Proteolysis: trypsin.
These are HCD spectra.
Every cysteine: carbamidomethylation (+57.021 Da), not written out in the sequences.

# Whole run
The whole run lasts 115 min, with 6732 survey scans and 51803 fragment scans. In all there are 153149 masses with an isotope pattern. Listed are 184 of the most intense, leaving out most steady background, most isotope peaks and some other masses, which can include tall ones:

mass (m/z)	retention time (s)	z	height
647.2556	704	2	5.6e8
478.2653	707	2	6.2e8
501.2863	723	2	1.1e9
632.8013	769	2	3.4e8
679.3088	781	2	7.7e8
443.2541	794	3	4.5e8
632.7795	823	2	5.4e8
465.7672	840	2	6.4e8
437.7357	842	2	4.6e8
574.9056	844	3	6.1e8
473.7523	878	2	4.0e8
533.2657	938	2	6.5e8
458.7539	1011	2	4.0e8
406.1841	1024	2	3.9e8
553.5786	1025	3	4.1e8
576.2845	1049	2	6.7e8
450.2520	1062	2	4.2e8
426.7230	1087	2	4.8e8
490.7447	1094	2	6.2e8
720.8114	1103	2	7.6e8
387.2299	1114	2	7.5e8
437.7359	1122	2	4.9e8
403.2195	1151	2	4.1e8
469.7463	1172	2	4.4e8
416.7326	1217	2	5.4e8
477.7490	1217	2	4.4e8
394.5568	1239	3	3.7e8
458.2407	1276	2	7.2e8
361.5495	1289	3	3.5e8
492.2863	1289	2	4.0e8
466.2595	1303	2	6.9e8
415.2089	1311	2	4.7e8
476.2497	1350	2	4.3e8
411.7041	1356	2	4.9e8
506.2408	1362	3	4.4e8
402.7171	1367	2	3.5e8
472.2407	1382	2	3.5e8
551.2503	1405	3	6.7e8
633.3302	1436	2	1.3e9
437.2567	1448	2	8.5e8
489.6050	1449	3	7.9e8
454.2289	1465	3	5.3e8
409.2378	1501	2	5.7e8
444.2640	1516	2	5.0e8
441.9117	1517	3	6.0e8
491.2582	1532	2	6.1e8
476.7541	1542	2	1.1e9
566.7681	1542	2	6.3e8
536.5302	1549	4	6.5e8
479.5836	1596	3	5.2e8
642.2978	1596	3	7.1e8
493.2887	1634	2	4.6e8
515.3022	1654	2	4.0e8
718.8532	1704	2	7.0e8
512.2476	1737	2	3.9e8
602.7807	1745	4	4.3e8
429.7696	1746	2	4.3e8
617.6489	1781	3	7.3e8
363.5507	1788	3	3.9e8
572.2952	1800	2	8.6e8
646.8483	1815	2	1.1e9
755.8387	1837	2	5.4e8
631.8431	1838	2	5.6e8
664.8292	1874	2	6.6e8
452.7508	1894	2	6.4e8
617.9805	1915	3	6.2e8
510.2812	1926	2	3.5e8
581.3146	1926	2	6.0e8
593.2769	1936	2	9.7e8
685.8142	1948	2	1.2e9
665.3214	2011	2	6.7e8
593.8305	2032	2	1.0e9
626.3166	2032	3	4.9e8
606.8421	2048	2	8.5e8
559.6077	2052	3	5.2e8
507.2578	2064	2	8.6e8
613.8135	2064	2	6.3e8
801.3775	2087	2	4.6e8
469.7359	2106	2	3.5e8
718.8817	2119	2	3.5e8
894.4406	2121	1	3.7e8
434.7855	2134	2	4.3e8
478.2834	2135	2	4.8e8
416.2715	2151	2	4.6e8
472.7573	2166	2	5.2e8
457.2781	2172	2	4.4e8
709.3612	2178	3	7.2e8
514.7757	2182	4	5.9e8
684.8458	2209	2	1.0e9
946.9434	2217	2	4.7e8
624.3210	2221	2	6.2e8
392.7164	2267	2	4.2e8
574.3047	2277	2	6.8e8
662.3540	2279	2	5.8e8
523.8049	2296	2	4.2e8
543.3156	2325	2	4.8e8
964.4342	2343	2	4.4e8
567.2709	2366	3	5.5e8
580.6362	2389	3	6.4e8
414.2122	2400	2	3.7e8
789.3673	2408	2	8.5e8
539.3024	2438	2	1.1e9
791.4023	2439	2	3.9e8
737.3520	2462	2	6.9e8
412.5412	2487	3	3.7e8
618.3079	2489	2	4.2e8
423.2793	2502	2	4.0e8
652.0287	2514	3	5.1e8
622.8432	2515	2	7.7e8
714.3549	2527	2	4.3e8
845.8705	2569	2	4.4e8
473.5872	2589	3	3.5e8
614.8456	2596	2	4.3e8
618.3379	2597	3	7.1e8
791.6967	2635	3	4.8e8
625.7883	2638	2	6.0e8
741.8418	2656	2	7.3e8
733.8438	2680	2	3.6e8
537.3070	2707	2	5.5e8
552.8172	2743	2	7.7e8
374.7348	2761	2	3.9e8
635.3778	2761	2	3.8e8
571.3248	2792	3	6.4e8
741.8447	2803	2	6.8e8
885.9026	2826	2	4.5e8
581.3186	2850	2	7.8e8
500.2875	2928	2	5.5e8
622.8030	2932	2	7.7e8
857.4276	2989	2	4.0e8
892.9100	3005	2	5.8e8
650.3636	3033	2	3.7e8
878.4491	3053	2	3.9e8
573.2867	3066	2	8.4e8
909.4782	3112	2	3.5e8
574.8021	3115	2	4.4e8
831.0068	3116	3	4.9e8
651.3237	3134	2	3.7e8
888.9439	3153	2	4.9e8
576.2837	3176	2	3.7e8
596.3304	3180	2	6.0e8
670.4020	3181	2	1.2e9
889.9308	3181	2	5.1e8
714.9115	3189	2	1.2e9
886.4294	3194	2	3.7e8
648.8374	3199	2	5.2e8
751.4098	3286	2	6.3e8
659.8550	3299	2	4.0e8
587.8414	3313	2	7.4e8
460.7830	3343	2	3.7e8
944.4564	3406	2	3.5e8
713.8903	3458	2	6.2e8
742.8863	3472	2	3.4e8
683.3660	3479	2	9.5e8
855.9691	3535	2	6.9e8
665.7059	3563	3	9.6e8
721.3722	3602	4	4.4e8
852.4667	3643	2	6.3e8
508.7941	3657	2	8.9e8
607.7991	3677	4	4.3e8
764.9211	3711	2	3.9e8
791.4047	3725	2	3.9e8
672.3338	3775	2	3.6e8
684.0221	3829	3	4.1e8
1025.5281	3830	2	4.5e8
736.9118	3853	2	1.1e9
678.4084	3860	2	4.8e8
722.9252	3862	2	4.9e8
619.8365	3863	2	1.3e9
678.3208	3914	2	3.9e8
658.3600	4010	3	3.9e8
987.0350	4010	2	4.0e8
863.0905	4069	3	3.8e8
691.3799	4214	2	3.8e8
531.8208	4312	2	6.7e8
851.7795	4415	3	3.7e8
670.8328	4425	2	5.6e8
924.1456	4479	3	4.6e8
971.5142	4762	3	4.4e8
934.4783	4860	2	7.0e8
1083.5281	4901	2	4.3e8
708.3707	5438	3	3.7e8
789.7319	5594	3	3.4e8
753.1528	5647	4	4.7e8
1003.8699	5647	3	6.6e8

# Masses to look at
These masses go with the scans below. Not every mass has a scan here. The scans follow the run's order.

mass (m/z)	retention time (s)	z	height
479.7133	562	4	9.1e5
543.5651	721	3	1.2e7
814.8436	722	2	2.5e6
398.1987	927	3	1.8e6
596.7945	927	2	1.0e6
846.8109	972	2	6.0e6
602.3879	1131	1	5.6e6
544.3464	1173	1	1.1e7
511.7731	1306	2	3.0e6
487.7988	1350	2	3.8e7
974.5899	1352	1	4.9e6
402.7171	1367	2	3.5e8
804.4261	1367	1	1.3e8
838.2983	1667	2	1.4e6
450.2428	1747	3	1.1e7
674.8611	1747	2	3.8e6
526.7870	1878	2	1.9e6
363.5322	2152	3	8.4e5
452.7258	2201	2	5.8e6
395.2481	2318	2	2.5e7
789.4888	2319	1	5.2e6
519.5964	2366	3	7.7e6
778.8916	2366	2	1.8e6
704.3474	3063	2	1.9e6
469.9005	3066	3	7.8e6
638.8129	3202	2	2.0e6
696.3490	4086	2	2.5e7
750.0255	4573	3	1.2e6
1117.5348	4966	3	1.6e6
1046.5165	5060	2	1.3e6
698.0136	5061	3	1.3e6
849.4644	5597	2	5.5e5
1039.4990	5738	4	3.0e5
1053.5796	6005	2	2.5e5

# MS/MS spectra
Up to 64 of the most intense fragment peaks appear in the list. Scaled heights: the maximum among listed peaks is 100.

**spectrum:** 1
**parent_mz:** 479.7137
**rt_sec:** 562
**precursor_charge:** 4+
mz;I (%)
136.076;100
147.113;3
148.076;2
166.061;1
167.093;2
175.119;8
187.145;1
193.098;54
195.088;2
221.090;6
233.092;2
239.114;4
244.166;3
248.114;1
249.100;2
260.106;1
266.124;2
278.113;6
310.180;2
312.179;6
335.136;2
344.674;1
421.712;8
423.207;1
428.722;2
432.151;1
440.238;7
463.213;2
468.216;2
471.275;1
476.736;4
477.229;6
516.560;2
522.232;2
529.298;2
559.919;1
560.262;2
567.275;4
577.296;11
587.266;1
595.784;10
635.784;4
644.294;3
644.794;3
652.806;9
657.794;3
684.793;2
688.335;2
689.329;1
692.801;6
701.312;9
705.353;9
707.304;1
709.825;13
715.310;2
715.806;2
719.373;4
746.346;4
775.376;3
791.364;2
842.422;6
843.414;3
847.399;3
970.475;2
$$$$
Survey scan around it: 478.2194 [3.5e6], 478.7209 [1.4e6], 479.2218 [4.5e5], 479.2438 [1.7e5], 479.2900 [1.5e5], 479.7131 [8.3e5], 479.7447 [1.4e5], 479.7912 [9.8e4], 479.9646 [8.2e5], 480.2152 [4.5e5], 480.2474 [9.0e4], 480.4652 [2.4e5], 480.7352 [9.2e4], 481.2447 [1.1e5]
Likeliest peptide: GYGGYNNGYQHQHQHR
Certainty: 99%
Ion assignments: {"imm(Y)": 136.076, "a2": 193.098, "y11++": 709.825, "y4": 577.296, "y9++": 595.784, "y11-NH3++": 701.312, "y10++": 652.806, "y5": 705.353, "y1": 175.119, "y6++": 421.712, "y3": 440.238, "b2": 221.090, "y6": 842.422, "y2": 312.179, "y7-NH3++": 477.229, "b3": 278.113, "y8++": 567.275, "y10-NH3++ isotope": 644.794, "y10-NH3++": 644.294, "y7": 970.475, "y12++": 791.364, "QH internal": 266.124, "y5-NH3": 688.335, "b4": 335.136, "y9-NH3++": 587.266, "b3-H2O": 260.106, "y3-NH3": 423.207}

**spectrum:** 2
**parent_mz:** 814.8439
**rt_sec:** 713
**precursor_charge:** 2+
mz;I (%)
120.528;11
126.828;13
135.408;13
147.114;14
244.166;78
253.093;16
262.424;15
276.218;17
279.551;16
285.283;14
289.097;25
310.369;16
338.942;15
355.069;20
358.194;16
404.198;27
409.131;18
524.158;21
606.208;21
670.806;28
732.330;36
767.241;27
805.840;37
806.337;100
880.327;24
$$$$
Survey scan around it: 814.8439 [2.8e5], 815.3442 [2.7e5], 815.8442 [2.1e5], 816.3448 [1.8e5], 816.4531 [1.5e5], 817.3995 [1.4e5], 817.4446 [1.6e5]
Likeliest peptide: QCHDENIAEQCPK
Certainty: 90%
Ion assignments: {"precursor-NH3++": 806.337, "y2": 244.166, "precursor-H2O++": 805.840, "y6": 732.330, "y11++": 670.806, "b6-NH3": 767.241, "y3": 404.198, "b2": 289.097, "b7-NH3": 880.327, "b4-NH3": 524.158, "b3-NH3": 409.131, "HD internal": 253.093, "y1": 147.114}

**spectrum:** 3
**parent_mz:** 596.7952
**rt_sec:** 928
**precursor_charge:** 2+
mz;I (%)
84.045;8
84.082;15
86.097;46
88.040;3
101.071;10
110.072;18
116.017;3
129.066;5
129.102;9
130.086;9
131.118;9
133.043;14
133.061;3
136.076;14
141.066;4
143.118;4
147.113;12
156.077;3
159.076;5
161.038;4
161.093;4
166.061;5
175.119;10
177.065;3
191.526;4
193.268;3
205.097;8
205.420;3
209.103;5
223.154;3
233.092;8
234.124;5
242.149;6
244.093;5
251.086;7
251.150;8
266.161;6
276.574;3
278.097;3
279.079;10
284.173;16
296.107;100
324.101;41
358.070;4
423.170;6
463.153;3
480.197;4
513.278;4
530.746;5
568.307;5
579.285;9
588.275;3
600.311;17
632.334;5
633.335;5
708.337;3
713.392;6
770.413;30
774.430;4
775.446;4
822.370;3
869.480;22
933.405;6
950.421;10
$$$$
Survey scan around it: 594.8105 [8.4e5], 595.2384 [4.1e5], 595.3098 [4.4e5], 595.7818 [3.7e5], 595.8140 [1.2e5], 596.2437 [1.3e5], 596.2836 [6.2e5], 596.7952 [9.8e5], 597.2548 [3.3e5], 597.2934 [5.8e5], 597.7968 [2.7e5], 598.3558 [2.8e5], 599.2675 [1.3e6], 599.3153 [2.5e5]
Likeliest peptide: CYVGISTQHK
Certainty: 99%
Ion assignments: {"a2": 296.107, "imm(L/I)": 86.097, "b2": 324.101, "y7": 770.413, "y8": 869.480, "imm(H)": 110.072, "y5": 600.311, "y2": 284.173, "imm(K-NH3)": 84.082, "imm(Y)": 136.076, "a1": 133.043, "y1": 147.113, "imm(Q)": 101.071, "y1-NH3": 130.086, "y1-H2O": 129.102, "imm(Q-NH3)": 84.045, "b3": 423.170, "y2-H2O": 266.161, "y6": 713.392, "y4": 513.278, "b4": 480.197, "precursor-NH3++": 588.275}

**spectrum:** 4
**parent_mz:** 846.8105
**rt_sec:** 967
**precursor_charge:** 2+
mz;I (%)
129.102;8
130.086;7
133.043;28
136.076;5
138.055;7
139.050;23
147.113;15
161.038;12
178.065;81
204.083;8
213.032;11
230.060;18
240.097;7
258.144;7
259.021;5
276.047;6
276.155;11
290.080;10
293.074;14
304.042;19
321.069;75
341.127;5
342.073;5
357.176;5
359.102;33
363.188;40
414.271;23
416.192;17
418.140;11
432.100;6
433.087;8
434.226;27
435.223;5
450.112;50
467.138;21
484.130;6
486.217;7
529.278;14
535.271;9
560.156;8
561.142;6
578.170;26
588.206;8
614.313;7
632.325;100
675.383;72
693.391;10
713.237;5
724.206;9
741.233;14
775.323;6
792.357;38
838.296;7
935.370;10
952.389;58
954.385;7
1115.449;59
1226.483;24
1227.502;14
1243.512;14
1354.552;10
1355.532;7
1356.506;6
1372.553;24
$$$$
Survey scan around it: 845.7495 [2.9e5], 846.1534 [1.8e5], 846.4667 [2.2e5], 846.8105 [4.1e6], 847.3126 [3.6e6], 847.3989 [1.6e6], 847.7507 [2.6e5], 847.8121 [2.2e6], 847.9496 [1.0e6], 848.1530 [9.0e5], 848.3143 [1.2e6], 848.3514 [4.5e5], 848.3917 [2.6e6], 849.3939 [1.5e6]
Likeliest peptide: CCEQYCCPTASEK
Certainty: 99%
Ion assignments: {"y6": 632.325, "b2": 321.069, "y9": 1115.449, "y8": 952.389, "b3": 450.112, "y3": 363.188, "y7": 792.357, "a1": 133.043, "y4": 434.226, "b4": 578.170, "y11": 1372.553, "y10-NH3": 1226.483, "y1": 147.113, "a2": 293.074, "y10": 1243.512, "b5": 741.233, "y2": 276.155, "CEQ internal": 418.140, "y11-H2O": 1354.552, "CE internal": 290.080, "y5": 535.271, "b5-NH3": 724.206, "y1-H2O": 129.102, "b4-H2O": 560.156, "precursor-NH3++": 838.296, "y11-NH3": 1355.532, "y2-H2O": 258.144, "y1-NH3": 130.086, "y6-H2O": 614.313, "PTASE internal": 486.217, "YCC internal": 484.130, "b4-NH3": 561.142, "y7-NH3": 775.323, "b3-H2O": 432.100, "imm(Y)": 136.076, "PTAS internal": 357.176, "a5": 713.237}

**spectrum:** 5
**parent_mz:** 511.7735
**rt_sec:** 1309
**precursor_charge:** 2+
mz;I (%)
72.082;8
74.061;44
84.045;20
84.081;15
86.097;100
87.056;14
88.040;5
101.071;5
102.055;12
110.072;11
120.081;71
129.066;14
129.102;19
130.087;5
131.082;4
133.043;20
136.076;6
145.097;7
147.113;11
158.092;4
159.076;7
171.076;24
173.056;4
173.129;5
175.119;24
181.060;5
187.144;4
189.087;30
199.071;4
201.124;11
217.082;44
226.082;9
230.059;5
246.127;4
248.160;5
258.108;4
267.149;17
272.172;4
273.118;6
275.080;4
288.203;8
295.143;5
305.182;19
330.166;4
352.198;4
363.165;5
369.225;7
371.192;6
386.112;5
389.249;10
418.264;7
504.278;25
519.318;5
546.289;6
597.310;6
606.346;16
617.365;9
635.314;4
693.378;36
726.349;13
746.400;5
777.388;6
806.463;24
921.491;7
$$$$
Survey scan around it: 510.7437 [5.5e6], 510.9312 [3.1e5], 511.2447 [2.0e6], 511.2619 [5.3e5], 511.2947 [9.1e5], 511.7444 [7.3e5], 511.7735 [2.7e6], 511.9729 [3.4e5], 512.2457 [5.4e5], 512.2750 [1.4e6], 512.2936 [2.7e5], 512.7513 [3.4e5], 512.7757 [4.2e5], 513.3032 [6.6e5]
Likeliest peptide: TDLSSTIGTK
Certainty: 99%
Ion assignments: {"imm(L/I)": 86.097, "b2": 217.082, "a1": 74.061, "y7": 693.378, "a2": 189.087, "y8": 806.463, "y1-H2O": 129.102, "y3": 305.182, "y6": 606.346, "imm(K-NH3)": 84.081, "y1": 147.113, "LS internal": 201.124, "y4": 418.264, "GT internal": 159.076, "y9": 921.491, "y2": 248.160, "LS-CO internal": 173.129, "imm(D)": 88.040, "y5": 519.318, "y1-NH3": 130.087, "b3": 330.166, "GT-CO internal": 131.082, "b2-H2O": 199.071}

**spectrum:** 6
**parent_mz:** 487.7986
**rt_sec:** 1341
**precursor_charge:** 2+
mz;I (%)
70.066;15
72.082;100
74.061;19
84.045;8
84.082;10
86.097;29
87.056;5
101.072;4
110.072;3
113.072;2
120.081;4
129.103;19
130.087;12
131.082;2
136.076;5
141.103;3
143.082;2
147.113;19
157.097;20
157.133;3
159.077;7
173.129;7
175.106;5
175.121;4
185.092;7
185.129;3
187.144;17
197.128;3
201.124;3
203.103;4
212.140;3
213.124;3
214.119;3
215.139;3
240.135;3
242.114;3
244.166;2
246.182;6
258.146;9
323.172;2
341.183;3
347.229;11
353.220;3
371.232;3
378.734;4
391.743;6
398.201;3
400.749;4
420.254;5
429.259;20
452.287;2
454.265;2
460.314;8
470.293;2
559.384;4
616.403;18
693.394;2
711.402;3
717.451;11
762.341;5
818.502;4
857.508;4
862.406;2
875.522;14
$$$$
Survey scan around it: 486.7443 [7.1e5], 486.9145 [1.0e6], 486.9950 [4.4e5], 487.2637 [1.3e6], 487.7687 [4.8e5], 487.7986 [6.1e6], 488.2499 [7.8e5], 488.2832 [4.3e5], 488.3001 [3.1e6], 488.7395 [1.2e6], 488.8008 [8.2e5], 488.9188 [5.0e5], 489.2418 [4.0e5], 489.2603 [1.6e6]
Likeliest peptide: VGTTGVITVK
Certainty: 99%
Ion assignments: {"imm(V)": 72.082, "imm(L/I)": 86.097, "y9-H2O++": 429.259, "b2": 157.097, "a2": 129.103, "imm(T)": 74.061, "y1": 147.113, "y6": 616.403, "IT-CO internal": 187.144, "y9": 875.522, "y1-NH3": 130.087, "y3": 347.229, "y7": 717.451, "imm(K-NH3)": 84.082, "b3": 258.146, "y4": 460.314, "GT internal": 159.077, "TV-CO internal": 173.129, "TT-H2O internal": 185.092, "y2": 246.182, "TT-CO internal": 175.106, "y9-H2O": 857.508, "y8": 818.502, "y8-H2O++": 400.749, "TT internal": 203.103, "y5": 559.384, "b3-H2O": 240.135, "IT internal": 215.139, "b4-H2O": 341.183, "TGVI internal": 371.232, "b5-H2O": 398.201, "TV internal": 201.124, "b8-H2O": 711.402, "IT-H2O internal": 197.128, "GT-CO internal": 131.082}

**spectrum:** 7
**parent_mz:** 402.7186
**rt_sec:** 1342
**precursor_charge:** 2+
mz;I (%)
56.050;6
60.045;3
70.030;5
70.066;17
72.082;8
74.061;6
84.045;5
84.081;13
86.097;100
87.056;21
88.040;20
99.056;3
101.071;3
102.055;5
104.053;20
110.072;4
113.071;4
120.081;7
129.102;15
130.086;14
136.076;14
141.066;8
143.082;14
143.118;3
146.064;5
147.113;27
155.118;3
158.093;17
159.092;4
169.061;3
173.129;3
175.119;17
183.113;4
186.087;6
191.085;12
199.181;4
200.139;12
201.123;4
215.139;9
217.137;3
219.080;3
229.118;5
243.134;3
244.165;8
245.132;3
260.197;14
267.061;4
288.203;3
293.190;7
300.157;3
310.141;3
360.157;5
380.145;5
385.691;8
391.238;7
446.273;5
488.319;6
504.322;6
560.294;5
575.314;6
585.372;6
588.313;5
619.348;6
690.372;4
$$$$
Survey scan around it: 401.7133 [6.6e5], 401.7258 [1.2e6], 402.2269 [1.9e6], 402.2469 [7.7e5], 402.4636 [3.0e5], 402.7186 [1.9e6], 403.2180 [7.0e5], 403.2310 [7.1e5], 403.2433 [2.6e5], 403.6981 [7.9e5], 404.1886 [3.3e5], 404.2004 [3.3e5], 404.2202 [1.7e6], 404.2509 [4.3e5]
Likeliest peptide: NADLMIK
Certainty: 99%
Ion assignments: {"imm(L/I)": 86.097, "y1": 147.113, "a1": 87.056, "imm(M)": 104.053, "imm(D)": 88.040, "a2": 158.093, "y1-H2O": 129.102, "y2": 260.197, "y1-NH3": 130.086, "imm(K-NH3)": 84.081, "y3": 391.238, "y5": 619.348, "b2": 186.087, "y4": 504.322, "DL internal": 229.118, "DLM internal": 360.157, "DL-CO internal": 201.123, "LM internal": 245.132, "LM-CO internal": 217.137, "ADL internal": 300.157, "b2-NH3": 169.061}

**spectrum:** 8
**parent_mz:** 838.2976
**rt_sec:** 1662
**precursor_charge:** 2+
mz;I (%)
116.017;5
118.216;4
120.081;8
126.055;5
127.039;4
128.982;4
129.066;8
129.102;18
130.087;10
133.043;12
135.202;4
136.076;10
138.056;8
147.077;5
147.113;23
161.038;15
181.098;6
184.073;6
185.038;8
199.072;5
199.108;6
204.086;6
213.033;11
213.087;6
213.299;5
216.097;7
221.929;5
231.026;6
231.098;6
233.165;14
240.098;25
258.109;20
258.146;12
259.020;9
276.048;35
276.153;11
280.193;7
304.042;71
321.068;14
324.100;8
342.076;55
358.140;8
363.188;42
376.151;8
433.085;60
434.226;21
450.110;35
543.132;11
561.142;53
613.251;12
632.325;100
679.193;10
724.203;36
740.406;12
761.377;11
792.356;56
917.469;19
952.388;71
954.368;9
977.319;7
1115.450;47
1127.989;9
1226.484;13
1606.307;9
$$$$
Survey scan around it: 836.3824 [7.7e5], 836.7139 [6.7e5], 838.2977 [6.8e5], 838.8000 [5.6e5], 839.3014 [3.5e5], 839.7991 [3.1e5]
Relative to scan 4, this peptide measures about 17.03 Da lighter. Recurring here: scan 4's y1, y2, y3, y4, y6, y7, y8 and y9. Moved by the same mass: that scan's b4 to 561.142, b5 to 724.203, y10 to 1226.484.
Likeliest peptide: CCEQ[Ammonia-loss]YCCPTASEK
Certainty: 75%
Ion assignments: {"y6": 632.325, "y8": 952.388, "y7": 792.356, "b4": 561.142, "y9": 1115.450, "y3": 363.188, "b5": 724.203, "b3": 450.110, "y1": 147.113, "y4": 434.226, "y1-H2O": 129.102, "b2": 321.068, "y10": 1226.484, "y2-H2O": 258.146, "a1": 133.043, "y2": 276.153, "b4-H2O": 543.132, "imm(Y)": 136.076, "y1-NH3": 130.087, "YC internal": 324.100, "PT internal": 199.108, "PT-H2O internal": 181.098}

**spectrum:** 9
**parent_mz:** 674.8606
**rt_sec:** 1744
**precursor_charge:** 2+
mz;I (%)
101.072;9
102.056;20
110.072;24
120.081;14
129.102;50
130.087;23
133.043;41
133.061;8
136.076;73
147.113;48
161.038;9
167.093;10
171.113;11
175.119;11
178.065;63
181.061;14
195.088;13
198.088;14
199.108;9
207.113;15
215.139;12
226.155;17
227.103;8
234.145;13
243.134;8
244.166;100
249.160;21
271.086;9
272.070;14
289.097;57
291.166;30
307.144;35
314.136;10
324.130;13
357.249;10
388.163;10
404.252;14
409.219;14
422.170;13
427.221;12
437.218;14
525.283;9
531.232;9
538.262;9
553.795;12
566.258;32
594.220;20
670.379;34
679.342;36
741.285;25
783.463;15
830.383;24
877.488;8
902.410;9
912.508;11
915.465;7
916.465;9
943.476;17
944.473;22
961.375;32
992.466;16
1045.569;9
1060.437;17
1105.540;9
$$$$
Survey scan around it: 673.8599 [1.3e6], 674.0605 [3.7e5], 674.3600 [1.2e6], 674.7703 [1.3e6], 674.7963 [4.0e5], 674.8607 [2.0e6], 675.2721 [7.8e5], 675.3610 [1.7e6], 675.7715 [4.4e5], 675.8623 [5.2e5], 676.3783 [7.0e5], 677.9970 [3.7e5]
Likeliest peptide: LEGHEIPSELPK
Certainty: 99%
Ion assignments: {"y2": 244.166, "y1-H2O": 129.102, "y1": 147.113, "b6": 679.342, "y6": 670.379, "b5": 566.258, "imm(H)": 110.072, "y1-NH3": 130.087, "imm(E)": 102.056, "y2-H2O": 226.155, "b9": 992.466, "y7": 783.463, "a4": 409.219, "b4": 437.218, "EGH internal": 324.130, "EIPS internal": 427.221, "y10++": 553.795, "a2": 215.139, "y8": 912.508, "PSE internal": 314.136, "y3": 357.249, "b10": 1105.540, "a5": 538.262, "y9++": 525.283, "b2": 243.134}

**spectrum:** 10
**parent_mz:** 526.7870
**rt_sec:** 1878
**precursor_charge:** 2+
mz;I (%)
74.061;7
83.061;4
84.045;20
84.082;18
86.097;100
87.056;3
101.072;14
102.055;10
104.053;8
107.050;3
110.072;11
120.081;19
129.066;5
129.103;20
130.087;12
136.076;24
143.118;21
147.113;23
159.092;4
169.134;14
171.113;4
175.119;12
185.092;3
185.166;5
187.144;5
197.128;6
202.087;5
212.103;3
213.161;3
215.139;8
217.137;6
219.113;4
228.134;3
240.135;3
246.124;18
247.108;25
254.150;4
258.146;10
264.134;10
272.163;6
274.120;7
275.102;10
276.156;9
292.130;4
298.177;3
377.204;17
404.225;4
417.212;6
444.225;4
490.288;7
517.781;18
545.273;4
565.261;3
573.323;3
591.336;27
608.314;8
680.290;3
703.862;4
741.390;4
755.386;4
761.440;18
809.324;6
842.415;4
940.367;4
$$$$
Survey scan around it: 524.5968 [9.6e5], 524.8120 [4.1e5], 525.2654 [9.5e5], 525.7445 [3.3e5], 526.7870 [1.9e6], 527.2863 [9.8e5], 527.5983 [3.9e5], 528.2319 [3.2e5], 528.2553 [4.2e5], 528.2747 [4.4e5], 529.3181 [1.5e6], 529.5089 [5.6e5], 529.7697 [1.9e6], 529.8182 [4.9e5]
Likeliest peptide: QYGITLTEK
Certainty: 99%
Ion assignments: {"imm(L/I)": 86.097, "y5": 591.336, "imm(Y)": 136.076, "y1": 147.113, "GI-CO internal": 143.118, "imm(E-H2O)": 84.045, "y1-H2O": 129.103, "y7": 761.440, "imm(K-NH3)": 84.082, "precursor-H2O++": 517.781, "y3": 377.204, "a1": 101.072, "y1-NH3": 130.087, "imm(E)": 102.055, "y2-H2O": 258.146, "b2-NH3": 275.102, "a2": 264.134, "y2": 276.156, "IT internal": 215.139, "y4": 490.288, "imm(T)": 74.061, "b2-H2O": 274.120, "GIT internal": 272.163, "IT-H2O internal": 197.128, "IT-CO internal": 187.144, "b2": 292.130, "GI internal": 171.113, "b4-H2O": 444.225, "GIT-H2O internal": 254.150, "b5-H2O": 545.273, "y5-H2O": 573.323}

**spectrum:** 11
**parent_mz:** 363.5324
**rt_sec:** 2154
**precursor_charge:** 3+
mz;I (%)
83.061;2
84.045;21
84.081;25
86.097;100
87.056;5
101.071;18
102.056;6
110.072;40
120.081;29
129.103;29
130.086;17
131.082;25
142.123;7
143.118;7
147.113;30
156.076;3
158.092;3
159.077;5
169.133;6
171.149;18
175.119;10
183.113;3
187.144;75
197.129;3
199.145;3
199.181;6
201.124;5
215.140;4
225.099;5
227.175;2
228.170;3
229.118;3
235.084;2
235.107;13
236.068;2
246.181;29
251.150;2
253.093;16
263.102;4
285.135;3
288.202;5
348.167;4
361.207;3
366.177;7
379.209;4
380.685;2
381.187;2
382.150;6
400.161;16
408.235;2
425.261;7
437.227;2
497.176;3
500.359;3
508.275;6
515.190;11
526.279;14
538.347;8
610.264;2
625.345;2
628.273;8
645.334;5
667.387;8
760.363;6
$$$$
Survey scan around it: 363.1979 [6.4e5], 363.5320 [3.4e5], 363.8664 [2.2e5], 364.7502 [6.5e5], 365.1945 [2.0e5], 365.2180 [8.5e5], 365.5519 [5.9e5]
Likeliest peptide: KSIHDDFVK
Certainty: 90%
Competing matches: TIIDHFDVK at M+1 5%
Different peptides fit this precursor.
Ion assignments, assuming the first: {"imm(L/I)": 86.097, "imm(H)": 110.072, "y1": 147.113, "y1-H2O": 129.103, "y2": 246.181, "imm(F)": 120.081, "imm(K-NH3)": 84.081, "y1-NH3": 130.086, "HDDF internal": 515.190, "IHD internal": 366.177, "y4": 508.275, "y6": 760.363, "y2-H2O": 228.170, "y3++": 197.129, "y7++": 437.227, "y6++": 380.685}

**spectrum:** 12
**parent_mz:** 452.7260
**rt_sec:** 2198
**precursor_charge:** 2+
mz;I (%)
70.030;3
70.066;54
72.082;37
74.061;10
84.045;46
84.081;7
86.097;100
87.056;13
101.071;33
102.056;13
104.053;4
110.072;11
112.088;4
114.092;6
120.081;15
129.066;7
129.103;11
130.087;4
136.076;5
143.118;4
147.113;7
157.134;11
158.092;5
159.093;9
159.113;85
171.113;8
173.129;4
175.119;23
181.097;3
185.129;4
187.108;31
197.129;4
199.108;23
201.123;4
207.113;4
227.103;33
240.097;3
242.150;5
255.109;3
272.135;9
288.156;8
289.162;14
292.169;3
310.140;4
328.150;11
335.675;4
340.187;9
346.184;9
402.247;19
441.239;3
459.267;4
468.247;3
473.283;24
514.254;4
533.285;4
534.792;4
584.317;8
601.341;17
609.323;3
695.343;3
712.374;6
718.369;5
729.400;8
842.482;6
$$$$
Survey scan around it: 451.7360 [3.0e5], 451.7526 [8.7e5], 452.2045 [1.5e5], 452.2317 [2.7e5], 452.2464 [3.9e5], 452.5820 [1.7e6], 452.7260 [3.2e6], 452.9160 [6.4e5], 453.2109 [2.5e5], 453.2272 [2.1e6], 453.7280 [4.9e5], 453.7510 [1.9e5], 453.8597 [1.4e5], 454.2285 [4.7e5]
Likeliest peptide: no confident match

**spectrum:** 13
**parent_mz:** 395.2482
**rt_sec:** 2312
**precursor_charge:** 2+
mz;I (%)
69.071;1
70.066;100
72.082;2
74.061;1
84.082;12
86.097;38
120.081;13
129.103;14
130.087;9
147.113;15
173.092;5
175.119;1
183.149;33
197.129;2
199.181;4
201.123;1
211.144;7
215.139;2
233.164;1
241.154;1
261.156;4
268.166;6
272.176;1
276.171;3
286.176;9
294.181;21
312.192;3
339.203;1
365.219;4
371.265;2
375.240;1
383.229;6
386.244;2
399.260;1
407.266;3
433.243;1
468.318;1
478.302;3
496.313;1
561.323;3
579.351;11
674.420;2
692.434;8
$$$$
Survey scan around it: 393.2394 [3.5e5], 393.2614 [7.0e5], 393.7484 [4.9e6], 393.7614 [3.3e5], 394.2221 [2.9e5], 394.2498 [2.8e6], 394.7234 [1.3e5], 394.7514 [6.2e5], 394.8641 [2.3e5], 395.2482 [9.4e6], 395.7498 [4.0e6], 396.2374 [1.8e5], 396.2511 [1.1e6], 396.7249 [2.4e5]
Likeliest peptide: PLTAIFK
Certainty: 99%
Ion assignments: {"imm(P)": 70.066, "imm(L/I)": 86.097, "a2": 183.149, "y2": 294.181, "y1": 147.113, "y1-H2O": 129.103, "imm(F)": 120.081, "imm(K-NH3)": 84.082, "y5": 579.351, "LTA internal": 286.176, "y1-NH3": 130.087, "y6": 692.434, "b2": 211.144, "LTA-H2O internal": 268.166, "b4": 383.229, "TA internal": 173.092, "b4-H2O": 365.219, "y3": 407.266, "y2-H2O": 276.171, "y4": 478.302, "b3": 312.192, "LT-H2O internal": 197.129, "precursor-H2O++": 386.244, "LT internal": 215.139, "y6-H2O": 674.420, "LTAI internal": 399.260, "a5": 468.318, "b5": 496.313, "TAIF internal": 433.243, "imm(T)": 74.061}

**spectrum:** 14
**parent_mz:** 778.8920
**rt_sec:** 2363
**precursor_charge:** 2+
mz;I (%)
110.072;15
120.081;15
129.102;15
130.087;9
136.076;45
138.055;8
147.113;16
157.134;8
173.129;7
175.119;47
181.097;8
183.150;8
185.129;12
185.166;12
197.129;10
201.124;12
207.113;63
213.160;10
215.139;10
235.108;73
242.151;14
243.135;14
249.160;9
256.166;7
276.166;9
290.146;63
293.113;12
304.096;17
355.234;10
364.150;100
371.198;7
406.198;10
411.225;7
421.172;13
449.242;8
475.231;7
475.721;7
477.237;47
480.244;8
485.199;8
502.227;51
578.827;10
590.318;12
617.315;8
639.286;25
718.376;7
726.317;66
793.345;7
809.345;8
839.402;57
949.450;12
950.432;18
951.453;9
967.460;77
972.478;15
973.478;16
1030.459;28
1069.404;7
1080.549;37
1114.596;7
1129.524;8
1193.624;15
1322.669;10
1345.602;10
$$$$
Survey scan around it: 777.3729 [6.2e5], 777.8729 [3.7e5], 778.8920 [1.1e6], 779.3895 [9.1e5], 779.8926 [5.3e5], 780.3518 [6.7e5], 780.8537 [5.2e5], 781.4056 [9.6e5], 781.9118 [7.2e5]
Likeliest peptide: AYELIQISHPDDR
Certainty: 99%
Ion assignments: {"b3": 364.150, "y8": 967.460, "b2": 235.108, "y6": 726.317, "y2": 290.146, "a2": 207.113, "y7": 839.402, "y4": 502.227, "y1": 175.119, "b4": 477.237, "imm(Y)": 136.076, "y9": 1080.549, "y5": 639.286, "y8-NH3": 950.432, "imm(H)": 110.072, "y10": 1193.624, "EL internal": 243.135, "IQ internal": 242.151, "IS internal": 201.124, "b5": 590.318, "y8-H2O": 949.450, "YE internal": 293.113, "LIQ internal": 355.234, "YEL internal": 406.198, "EL-CO internal": 215.139, "y11": 1322.669, "a4": 449.242, "y4-NH3": 485.199, "b6": 718.376, "IS-CO internal": 173.129, "y8-NH3++": 475.721, "y8-H2O++": 475.231}

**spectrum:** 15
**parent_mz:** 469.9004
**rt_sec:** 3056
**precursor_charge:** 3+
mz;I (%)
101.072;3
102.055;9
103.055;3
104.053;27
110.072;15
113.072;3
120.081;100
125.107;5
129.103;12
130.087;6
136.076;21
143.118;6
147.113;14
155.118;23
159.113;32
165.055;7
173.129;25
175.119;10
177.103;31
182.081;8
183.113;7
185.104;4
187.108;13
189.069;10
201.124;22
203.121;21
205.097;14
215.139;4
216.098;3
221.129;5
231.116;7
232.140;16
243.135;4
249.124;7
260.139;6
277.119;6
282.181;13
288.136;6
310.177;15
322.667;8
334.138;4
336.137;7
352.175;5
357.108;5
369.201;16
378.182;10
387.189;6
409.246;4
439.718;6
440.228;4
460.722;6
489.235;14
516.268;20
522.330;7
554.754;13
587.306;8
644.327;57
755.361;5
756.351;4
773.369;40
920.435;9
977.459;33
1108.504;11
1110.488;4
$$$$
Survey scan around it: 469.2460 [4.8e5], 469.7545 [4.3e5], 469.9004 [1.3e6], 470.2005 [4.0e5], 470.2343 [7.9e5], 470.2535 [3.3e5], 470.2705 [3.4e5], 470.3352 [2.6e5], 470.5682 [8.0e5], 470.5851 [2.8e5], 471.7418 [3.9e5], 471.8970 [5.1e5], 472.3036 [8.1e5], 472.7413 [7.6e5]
Likeliest peptide: LSVMGFEGAFHGR
Certainty: 99%
Ion assignments: {"imm(F)": 120.081, "y6": 644.327, "y7": 773.369, "y9": 977.459, "SV-CO internal": 159.113, "GF-CO internal": 177.103, "imm(M)": 104.053, "a2": 173.129, "b2": 201.124, "VM-CO internal": 203.121, "y4": 516.268, "y3": 369.201, "y2": 232.140, "imm(H)": 110.072, "y9++": 489.235, "GF internal": 205.097, "b3-H2O": 282.181, "y10++": 554.754, "SV internal": 187.108, "y10": 1108.504, "MG internal": 189.069, "y7-H2O++": 378.182, "y1": 175.119, "y8": 920.435, "imm(E)": 102.055, "y5": 587.306, "y6++": 322.667, "b2-H2O": 183.113, "MGF internal": 336.137, "VM internal": 231.116, "FE-CO internal": 249.124, "y7++": 387.189, "y8++": 460.722, "VMG internal": 288.136, "FE internal": 277.119, "y7-H2O": 755.361, "y3-NH3": 352.175, "GFE internal": 334.138, "y3++": 185.104}

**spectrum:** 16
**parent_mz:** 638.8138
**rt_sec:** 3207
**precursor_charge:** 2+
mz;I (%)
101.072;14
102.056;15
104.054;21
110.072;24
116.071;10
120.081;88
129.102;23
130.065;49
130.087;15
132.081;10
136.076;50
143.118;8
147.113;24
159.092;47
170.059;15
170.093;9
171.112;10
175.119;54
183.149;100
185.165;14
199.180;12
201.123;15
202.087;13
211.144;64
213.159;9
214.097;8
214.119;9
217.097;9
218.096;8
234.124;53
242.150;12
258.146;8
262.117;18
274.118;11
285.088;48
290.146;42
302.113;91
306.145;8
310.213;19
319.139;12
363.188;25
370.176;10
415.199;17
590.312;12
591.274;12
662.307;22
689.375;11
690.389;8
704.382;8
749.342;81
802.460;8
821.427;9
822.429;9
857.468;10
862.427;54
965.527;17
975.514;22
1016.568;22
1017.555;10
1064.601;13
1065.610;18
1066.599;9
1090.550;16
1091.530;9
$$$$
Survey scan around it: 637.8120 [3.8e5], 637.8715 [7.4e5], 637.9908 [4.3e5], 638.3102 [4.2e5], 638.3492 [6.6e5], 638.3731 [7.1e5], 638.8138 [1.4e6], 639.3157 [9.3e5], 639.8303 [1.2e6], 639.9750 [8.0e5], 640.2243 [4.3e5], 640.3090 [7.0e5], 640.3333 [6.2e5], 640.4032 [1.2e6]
Likeliest peptide: WDIISASVDDR
Certainty: 99%
Ion assignments: {"b2": 302.113, "y7": 749.342, "y8": 862.427, "y1": 175.119, "imm(W)": 159.092, "y2": 290.146, "y6": 662.307, "y9": 975.514, "b3": 415.199, "y10": 1090.550, "y5": 591.274, "a2": 274.118, "ASV internal": 258.146}
Probably mixed in: NFGAALEIVTDK [z=2] - y1 147.113, b2 262.117, b3 319.139, y3 363.188, y6 704.382, y10 1016.568

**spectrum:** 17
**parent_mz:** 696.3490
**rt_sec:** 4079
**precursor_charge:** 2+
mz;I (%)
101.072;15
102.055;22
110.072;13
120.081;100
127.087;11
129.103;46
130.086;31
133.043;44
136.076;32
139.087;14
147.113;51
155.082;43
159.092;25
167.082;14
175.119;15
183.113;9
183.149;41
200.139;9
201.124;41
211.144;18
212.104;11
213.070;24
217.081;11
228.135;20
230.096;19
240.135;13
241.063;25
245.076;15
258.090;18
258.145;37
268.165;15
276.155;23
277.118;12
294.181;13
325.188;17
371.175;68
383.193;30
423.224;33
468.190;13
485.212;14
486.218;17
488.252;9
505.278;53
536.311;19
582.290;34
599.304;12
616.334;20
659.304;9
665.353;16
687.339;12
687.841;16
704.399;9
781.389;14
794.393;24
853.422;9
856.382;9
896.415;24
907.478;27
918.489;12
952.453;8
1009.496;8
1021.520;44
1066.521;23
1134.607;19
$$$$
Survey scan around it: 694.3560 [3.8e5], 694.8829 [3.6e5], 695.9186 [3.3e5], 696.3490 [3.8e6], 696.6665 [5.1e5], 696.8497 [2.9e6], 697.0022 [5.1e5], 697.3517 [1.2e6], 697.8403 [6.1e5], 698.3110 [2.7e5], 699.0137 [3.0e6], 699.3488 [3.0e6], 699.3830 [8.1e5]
Likeliest peptide: CPLNLEELFEK
Certainty: 99%
Ion assignments: {"imm(F)": 120.081, "b3": 371.175, "y1": 147.113, "y1-H2O": 129.103, "y8": 1021.520, "a1": 133.043, "PL-CO internal": 183.149, "y2-H2O": 258.145, "y3": 423.224, "y1-NH3": 130.086, "y7": 907.478, "y6": 794.393, "y2": 276.155, "imm(E)": 102.055, "LN internal": 228.135, "y10++": 616.334, "y4": 536.311, "y9": 1134.607, "a2": 230.096, "PL internal": 211.144, "b2": 258.090, "PLN internal": 325.188, "NLEE internal": 486.218, "y5": 665.353, "precursor-NH3++": 687.841, "b4-NH3": 468.190, "precursor-H2O++": 687.339, "FE internal": 277.118, "b7": 856.382, "LN-CO internal": 200.139, "b8-NH3": 952.453}

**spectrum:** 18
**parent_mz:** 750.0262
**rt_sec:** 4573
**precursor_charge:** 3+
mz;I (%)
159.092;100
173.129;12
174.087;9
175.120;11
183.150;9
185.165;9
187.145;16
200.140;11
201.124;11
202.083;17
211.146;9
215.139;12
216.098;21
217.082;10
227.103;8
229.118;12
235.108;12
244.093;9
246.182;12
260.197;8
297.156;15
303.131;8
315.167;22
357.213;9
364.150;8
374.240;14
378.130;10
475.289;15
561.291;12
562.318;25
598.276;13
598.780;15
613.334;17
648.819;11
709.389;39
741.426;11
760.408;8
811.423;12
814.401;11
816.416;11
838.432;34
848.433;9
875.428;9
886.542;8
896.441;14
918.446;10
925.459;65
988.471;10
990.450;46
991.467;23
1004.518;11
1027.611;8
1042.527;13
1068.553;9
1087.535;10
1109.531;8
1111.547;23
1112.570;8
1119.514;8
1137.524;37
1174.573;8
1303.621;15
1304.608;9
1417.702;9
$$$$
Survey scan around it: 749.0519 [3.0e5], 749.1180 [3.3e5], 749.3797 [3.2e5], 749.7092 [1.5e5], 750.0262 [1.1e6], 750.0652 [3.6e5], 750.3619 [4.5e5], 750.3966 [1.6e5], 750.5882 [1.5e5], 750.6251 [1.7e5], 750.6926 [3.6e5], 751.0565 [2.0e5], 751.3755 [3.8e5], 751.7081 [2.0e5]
Likeliest peptide: KLDGAQFDDFWSEFSTNIK
Certainty: 99%
Ion assignments: {"imm(W)": 159.092, "y8": 925.459, "b9": 990.450, "y6": 709.389, "b10": 1137.524, "y7": 838.432, "y5": 562.318, "y9": 1111.547, "TN internal": 216.098, "b6": 613.334, "y4": 475.289, "y3": 374.240, "FS internal": 235.108, "LD internal": 229.118, "LD-CO internal": 201.124, "FDD internal": 378.130, "SE internal": 217.082, "b3": 357.213, "b8": 875.428, "DGA internal": 244.093, "y2": 260.197, "STN internal": 303.131, "b7": 760.408, "a10": 1109.531, "b10-H2O": 1119.514, "SEF internal": 364.150}

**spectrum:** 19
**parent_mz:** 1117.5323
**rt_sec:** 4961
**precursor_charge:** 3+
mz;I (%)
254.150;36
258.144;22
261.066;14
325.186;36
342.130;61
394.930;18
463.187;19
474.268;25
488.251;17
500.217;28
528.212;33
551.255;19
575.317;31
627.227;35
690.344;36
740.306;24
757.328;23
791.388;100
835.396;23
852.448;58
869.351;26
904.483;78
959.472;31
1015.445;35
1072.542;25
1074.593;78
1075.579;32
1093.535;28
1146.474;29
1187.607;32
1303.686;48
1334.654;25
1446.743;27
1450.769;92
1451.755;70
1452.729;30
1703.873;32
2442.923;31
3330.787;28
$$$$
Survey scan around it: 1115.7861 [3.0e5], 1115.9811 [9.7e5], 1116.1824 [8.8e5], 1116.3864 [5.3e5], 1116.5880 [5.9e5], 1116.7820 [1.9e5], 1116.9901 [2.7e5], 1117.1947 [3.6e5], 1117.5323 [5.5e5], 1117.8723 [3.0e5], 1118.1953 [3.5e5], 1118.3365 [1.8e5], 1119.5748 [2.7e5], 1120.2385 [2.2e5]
Likeliest peptide: QVGDEDLEEMIESGNPGVFTQGIITDTQQAK at M+1
Certainty: 85%
Competing matches: QVGDEDLEEMIESGN[Deamidated]PGVFTQGIITDTQQAK 5%
The 1 Da shift has two readings: isotope or deamidation.
Ion assignments, assuming the first: {"y7": 791.388, "y13": 1450.769, "y10": 1074.593, "y8": 904.483, "y16++": 852.448, "y12": 1303.686, "PGV internal": 254.150, "y6": 690.344, "b6-NH3": 627.227, "y16": 1703.873, "y5": 575.317, "b10": 1146.474, "b8-NH3": 869.351, "y4": 474.268, "b7-NH3": 740.306, "b7": 757.328}

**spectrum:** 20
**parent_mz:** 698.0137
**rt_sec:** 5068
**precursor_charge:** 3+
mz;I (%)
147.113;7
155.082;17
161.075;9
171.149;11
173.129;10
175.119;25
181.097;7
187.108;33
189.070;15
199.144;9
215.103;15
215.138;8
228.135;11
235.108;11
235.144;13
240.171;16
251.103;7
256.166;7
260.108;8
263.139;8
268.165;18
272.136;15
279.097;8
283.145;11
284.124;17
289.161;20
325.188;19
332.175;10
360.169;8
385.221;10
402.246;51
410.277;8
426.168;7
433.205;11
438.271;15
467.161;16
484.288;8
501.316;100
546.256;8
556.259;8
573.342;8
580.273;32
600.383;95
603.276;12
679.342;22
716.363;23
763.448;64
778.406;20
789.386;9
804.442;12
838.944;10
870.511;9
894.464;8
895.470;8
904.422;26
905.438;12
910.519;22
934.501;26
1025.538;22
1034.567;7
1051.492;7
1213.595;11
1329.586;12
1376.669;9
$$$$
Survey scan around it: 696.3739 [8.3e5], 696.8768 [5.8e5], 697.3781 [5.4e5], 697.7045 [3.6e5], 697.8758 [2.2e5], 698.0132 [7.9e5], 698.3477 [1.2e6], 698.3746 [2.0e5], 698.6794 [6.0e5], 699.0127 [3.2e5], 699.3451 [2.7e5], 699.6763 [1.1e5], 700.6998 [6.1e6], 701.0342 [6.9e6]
Likeliest peptide: YDPGIGIYGMDFYVVLNR
Certainty: 99%
Ion assignments: {"y4": 501.316, "y5": 600.383, "y6": 763.448, "y3": 402.246, "y1": 175.119, "b7": 716.363, "y8": 1025.538, "y7": 910.519, "y2": 289.161, "PGIG internal": 325.188, "PGI internal": 268.165, "PG internal": 155.082, "YGMD internal": 467.161, "y2-NH3": 272.136, "PGIGI internal": 438.271, "YV-CO internal": 235.144, "b6": 603.276, "b12": 1329.586, "VV-CO internal": 171.149, "LN internal": 228.135, "y10": 1213.595, "y3-NH3": 385.221, "VV internal": 199.144, "y11": 1376.669, "b2": 279.097, "y4-NH3": 484.288, "b5": 546.256, "YV internal": 263.139, "DFY internal": 426.168, "a2": 251.103}
Probably mixed in: GMAMNLDVDNVGVVVFGNDK [z=3] - y1 147.113, b2 189.070, b3 260.108, y4 433.205, y5 580.273, y6 679.342, y7 778.406, y9 934.501

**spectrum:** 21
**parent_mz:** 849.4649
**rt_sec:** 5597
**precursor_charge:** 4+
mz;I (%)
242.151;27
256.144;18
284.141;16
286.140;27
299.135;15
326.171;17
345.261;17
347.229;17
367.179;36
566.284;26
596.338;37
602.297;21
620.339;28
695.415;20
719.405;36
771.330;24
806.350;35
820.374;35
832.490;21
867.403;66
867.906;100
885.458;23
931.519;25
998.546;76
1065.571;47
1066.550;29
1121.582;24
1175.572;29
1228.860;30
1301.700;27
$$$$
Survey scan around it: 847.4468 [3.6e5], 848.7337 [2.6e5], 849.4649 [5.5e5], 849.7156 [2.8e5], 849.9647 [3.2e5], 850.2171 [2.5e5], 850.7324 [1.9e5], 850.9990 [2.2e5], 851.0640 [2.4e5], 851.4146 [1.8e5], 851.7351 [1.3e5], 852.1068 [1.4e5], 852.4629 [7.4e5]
Likeliest peptide: QLVAWTTTPWTLPSNLALVVHPDMLYVVTK at M+1
Certainty: 55%
Ion assignments: {"y9": 1065.571, "y11": 1301.700, "b2": 242.151, "y3": 347.229, "PSN internal": 299.135}

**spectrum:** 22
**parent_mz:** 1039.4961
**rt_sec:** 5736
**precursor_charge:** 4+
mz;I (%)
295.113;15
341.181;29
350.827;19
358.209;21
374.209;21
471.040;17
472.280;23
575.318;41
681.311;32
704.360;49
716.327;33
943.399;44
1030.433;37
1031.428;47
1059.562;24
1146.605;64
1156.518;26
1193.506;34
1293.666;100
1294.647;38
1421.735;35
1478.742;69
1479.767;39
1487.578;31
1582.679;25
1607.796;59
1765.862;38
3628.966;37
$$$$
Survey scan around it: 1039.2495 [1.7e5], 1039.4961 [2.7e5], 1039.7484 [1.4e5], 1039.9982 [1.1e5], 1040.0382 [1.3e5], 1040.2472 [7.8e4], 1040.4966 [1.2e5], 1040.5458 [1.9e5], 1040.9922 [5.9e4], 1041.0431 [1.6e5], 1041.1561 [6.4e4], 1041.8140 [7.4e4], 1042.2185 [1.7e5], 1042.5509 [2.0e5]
Likeliest peptide: GDSFLNVGIQQNVLDVLETQPSTPIYMYSFDYCNPK at M+2
Certainty: 25%
Competing matches: GDSFLN[Deamidated]VGIQQNVLDVLETQPSTPIYMYSFDYCNPK at M+1 15%; GDSFLNVGIQQN[Deamidated]VLDVLETQPSTPIYMYSFDYCNPK at M+1 15%
The 1 Da shift has two readings: isotope or deamidation.
Ion assignments, assuming the first: {"y8 isotope": 1031.428, "y7": 943.399, "y8": 1030.433, "y9": 1193.506, "b7-NH3": 716.327, "y5": 681.311, "y11": 1487.578, "y3-NH3": 341.181, "y12-H2O": 1582.679, "y3": 358.209, "PIY internal": 374.209}

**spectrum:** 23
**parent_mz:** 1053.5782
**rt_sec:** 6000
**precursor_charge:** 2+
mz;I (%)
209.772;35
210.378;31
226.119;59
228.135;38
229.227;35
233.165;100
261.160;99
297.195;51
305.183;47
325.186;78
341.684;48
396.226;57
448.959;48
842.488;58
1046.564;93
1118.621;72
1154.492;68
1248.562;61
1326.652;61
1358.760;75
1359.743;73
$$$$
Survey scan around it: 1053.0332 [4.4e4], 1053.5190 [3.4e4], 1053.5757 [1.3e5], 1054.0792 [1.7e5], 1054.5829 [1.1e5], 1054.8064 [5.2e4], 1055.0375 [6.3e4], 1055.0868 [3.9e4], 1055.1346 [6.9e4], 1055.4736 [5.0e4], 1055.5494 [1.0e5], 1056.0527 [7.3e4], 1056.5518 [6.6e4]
Likeliest peptide: FLYPAGVAAVAESVELIATGK
Certainty: 60%
Ion assignments: {"a2": 233.165, "b2": 261.160, "y10": 1046.564, "PAGV internal": 325.186, "y14": 1358.760, "PAG internal": 226.119, "a3": 396.226, "y3": 305.183, "AGV internal": 228.135}

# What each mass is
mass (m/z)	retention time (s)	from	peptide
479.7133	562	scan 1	GYGGYNNGYQHQHQHR
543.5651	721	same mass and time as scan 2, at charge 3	QCHDENIAEQCPK
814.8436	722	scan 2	QCHDENIAEQCPK
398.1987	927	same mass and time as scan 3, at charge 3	CYVGISTQHK
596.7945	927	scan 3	CYVGISTQHK
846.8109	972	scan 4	CCEQYCCPTASEK
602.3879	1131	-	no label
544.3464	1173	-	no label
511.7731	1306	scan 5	TDLSSTIGTK
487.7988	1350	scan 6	VGTTGVITVK
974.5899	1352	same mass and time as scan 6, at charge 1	VGTTGVITVK
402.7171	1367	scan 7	NADLMIK
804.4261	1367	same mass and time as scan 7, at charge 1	NADLMIK
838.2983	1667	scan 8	CCEQ[Ammonia-loss]YCCPTASEK (uncertain)
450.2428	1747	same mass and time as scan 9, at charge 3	LEGHEIPSELPK
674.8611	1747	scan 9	LEGHEIPSELPK
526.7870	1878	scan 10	QYGITLTEK
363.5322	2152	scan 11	KSIHDDFVK
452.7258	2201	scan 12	no label
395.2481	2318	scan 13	PLTAIFK
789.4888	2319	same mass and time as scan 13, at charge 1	PLTAIFK
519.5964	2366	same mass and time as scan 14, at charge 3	AYELIQISHPDDR
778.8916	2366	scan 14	AYELIQISHPDDR
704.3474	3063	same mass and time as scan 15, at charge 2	LSVMGFEGAFHGR
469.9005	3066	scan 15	LSVMGFEGAFHGR
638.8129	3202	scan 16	WDIISASVDDR
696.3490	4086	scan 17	CPLNLEELFEK
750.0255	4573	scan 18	KLDGAQFDDFWSEFSTNIK
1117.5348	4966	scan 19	QVGDEDLEEMIESGNPGVFTQGIITDTQQAK at M+1
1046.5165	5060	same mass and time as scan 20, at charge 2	YDPGIGIYGMDFYVVLNR
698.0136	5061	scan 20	YDPGIGIYGMDFYVVLNR
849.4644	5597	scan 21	QLVAWTTTPWTLPSNLALVVHPDMLYVVTK at M+1 (uncertain)
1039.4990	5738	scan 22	GDSFLNVGIQQNVLDVLETQPSTPIYMYSFDYCNPK at M+2 (only a guess)
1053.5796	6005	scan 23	FLYPAGVAAVAESVELIATGK (uncertain)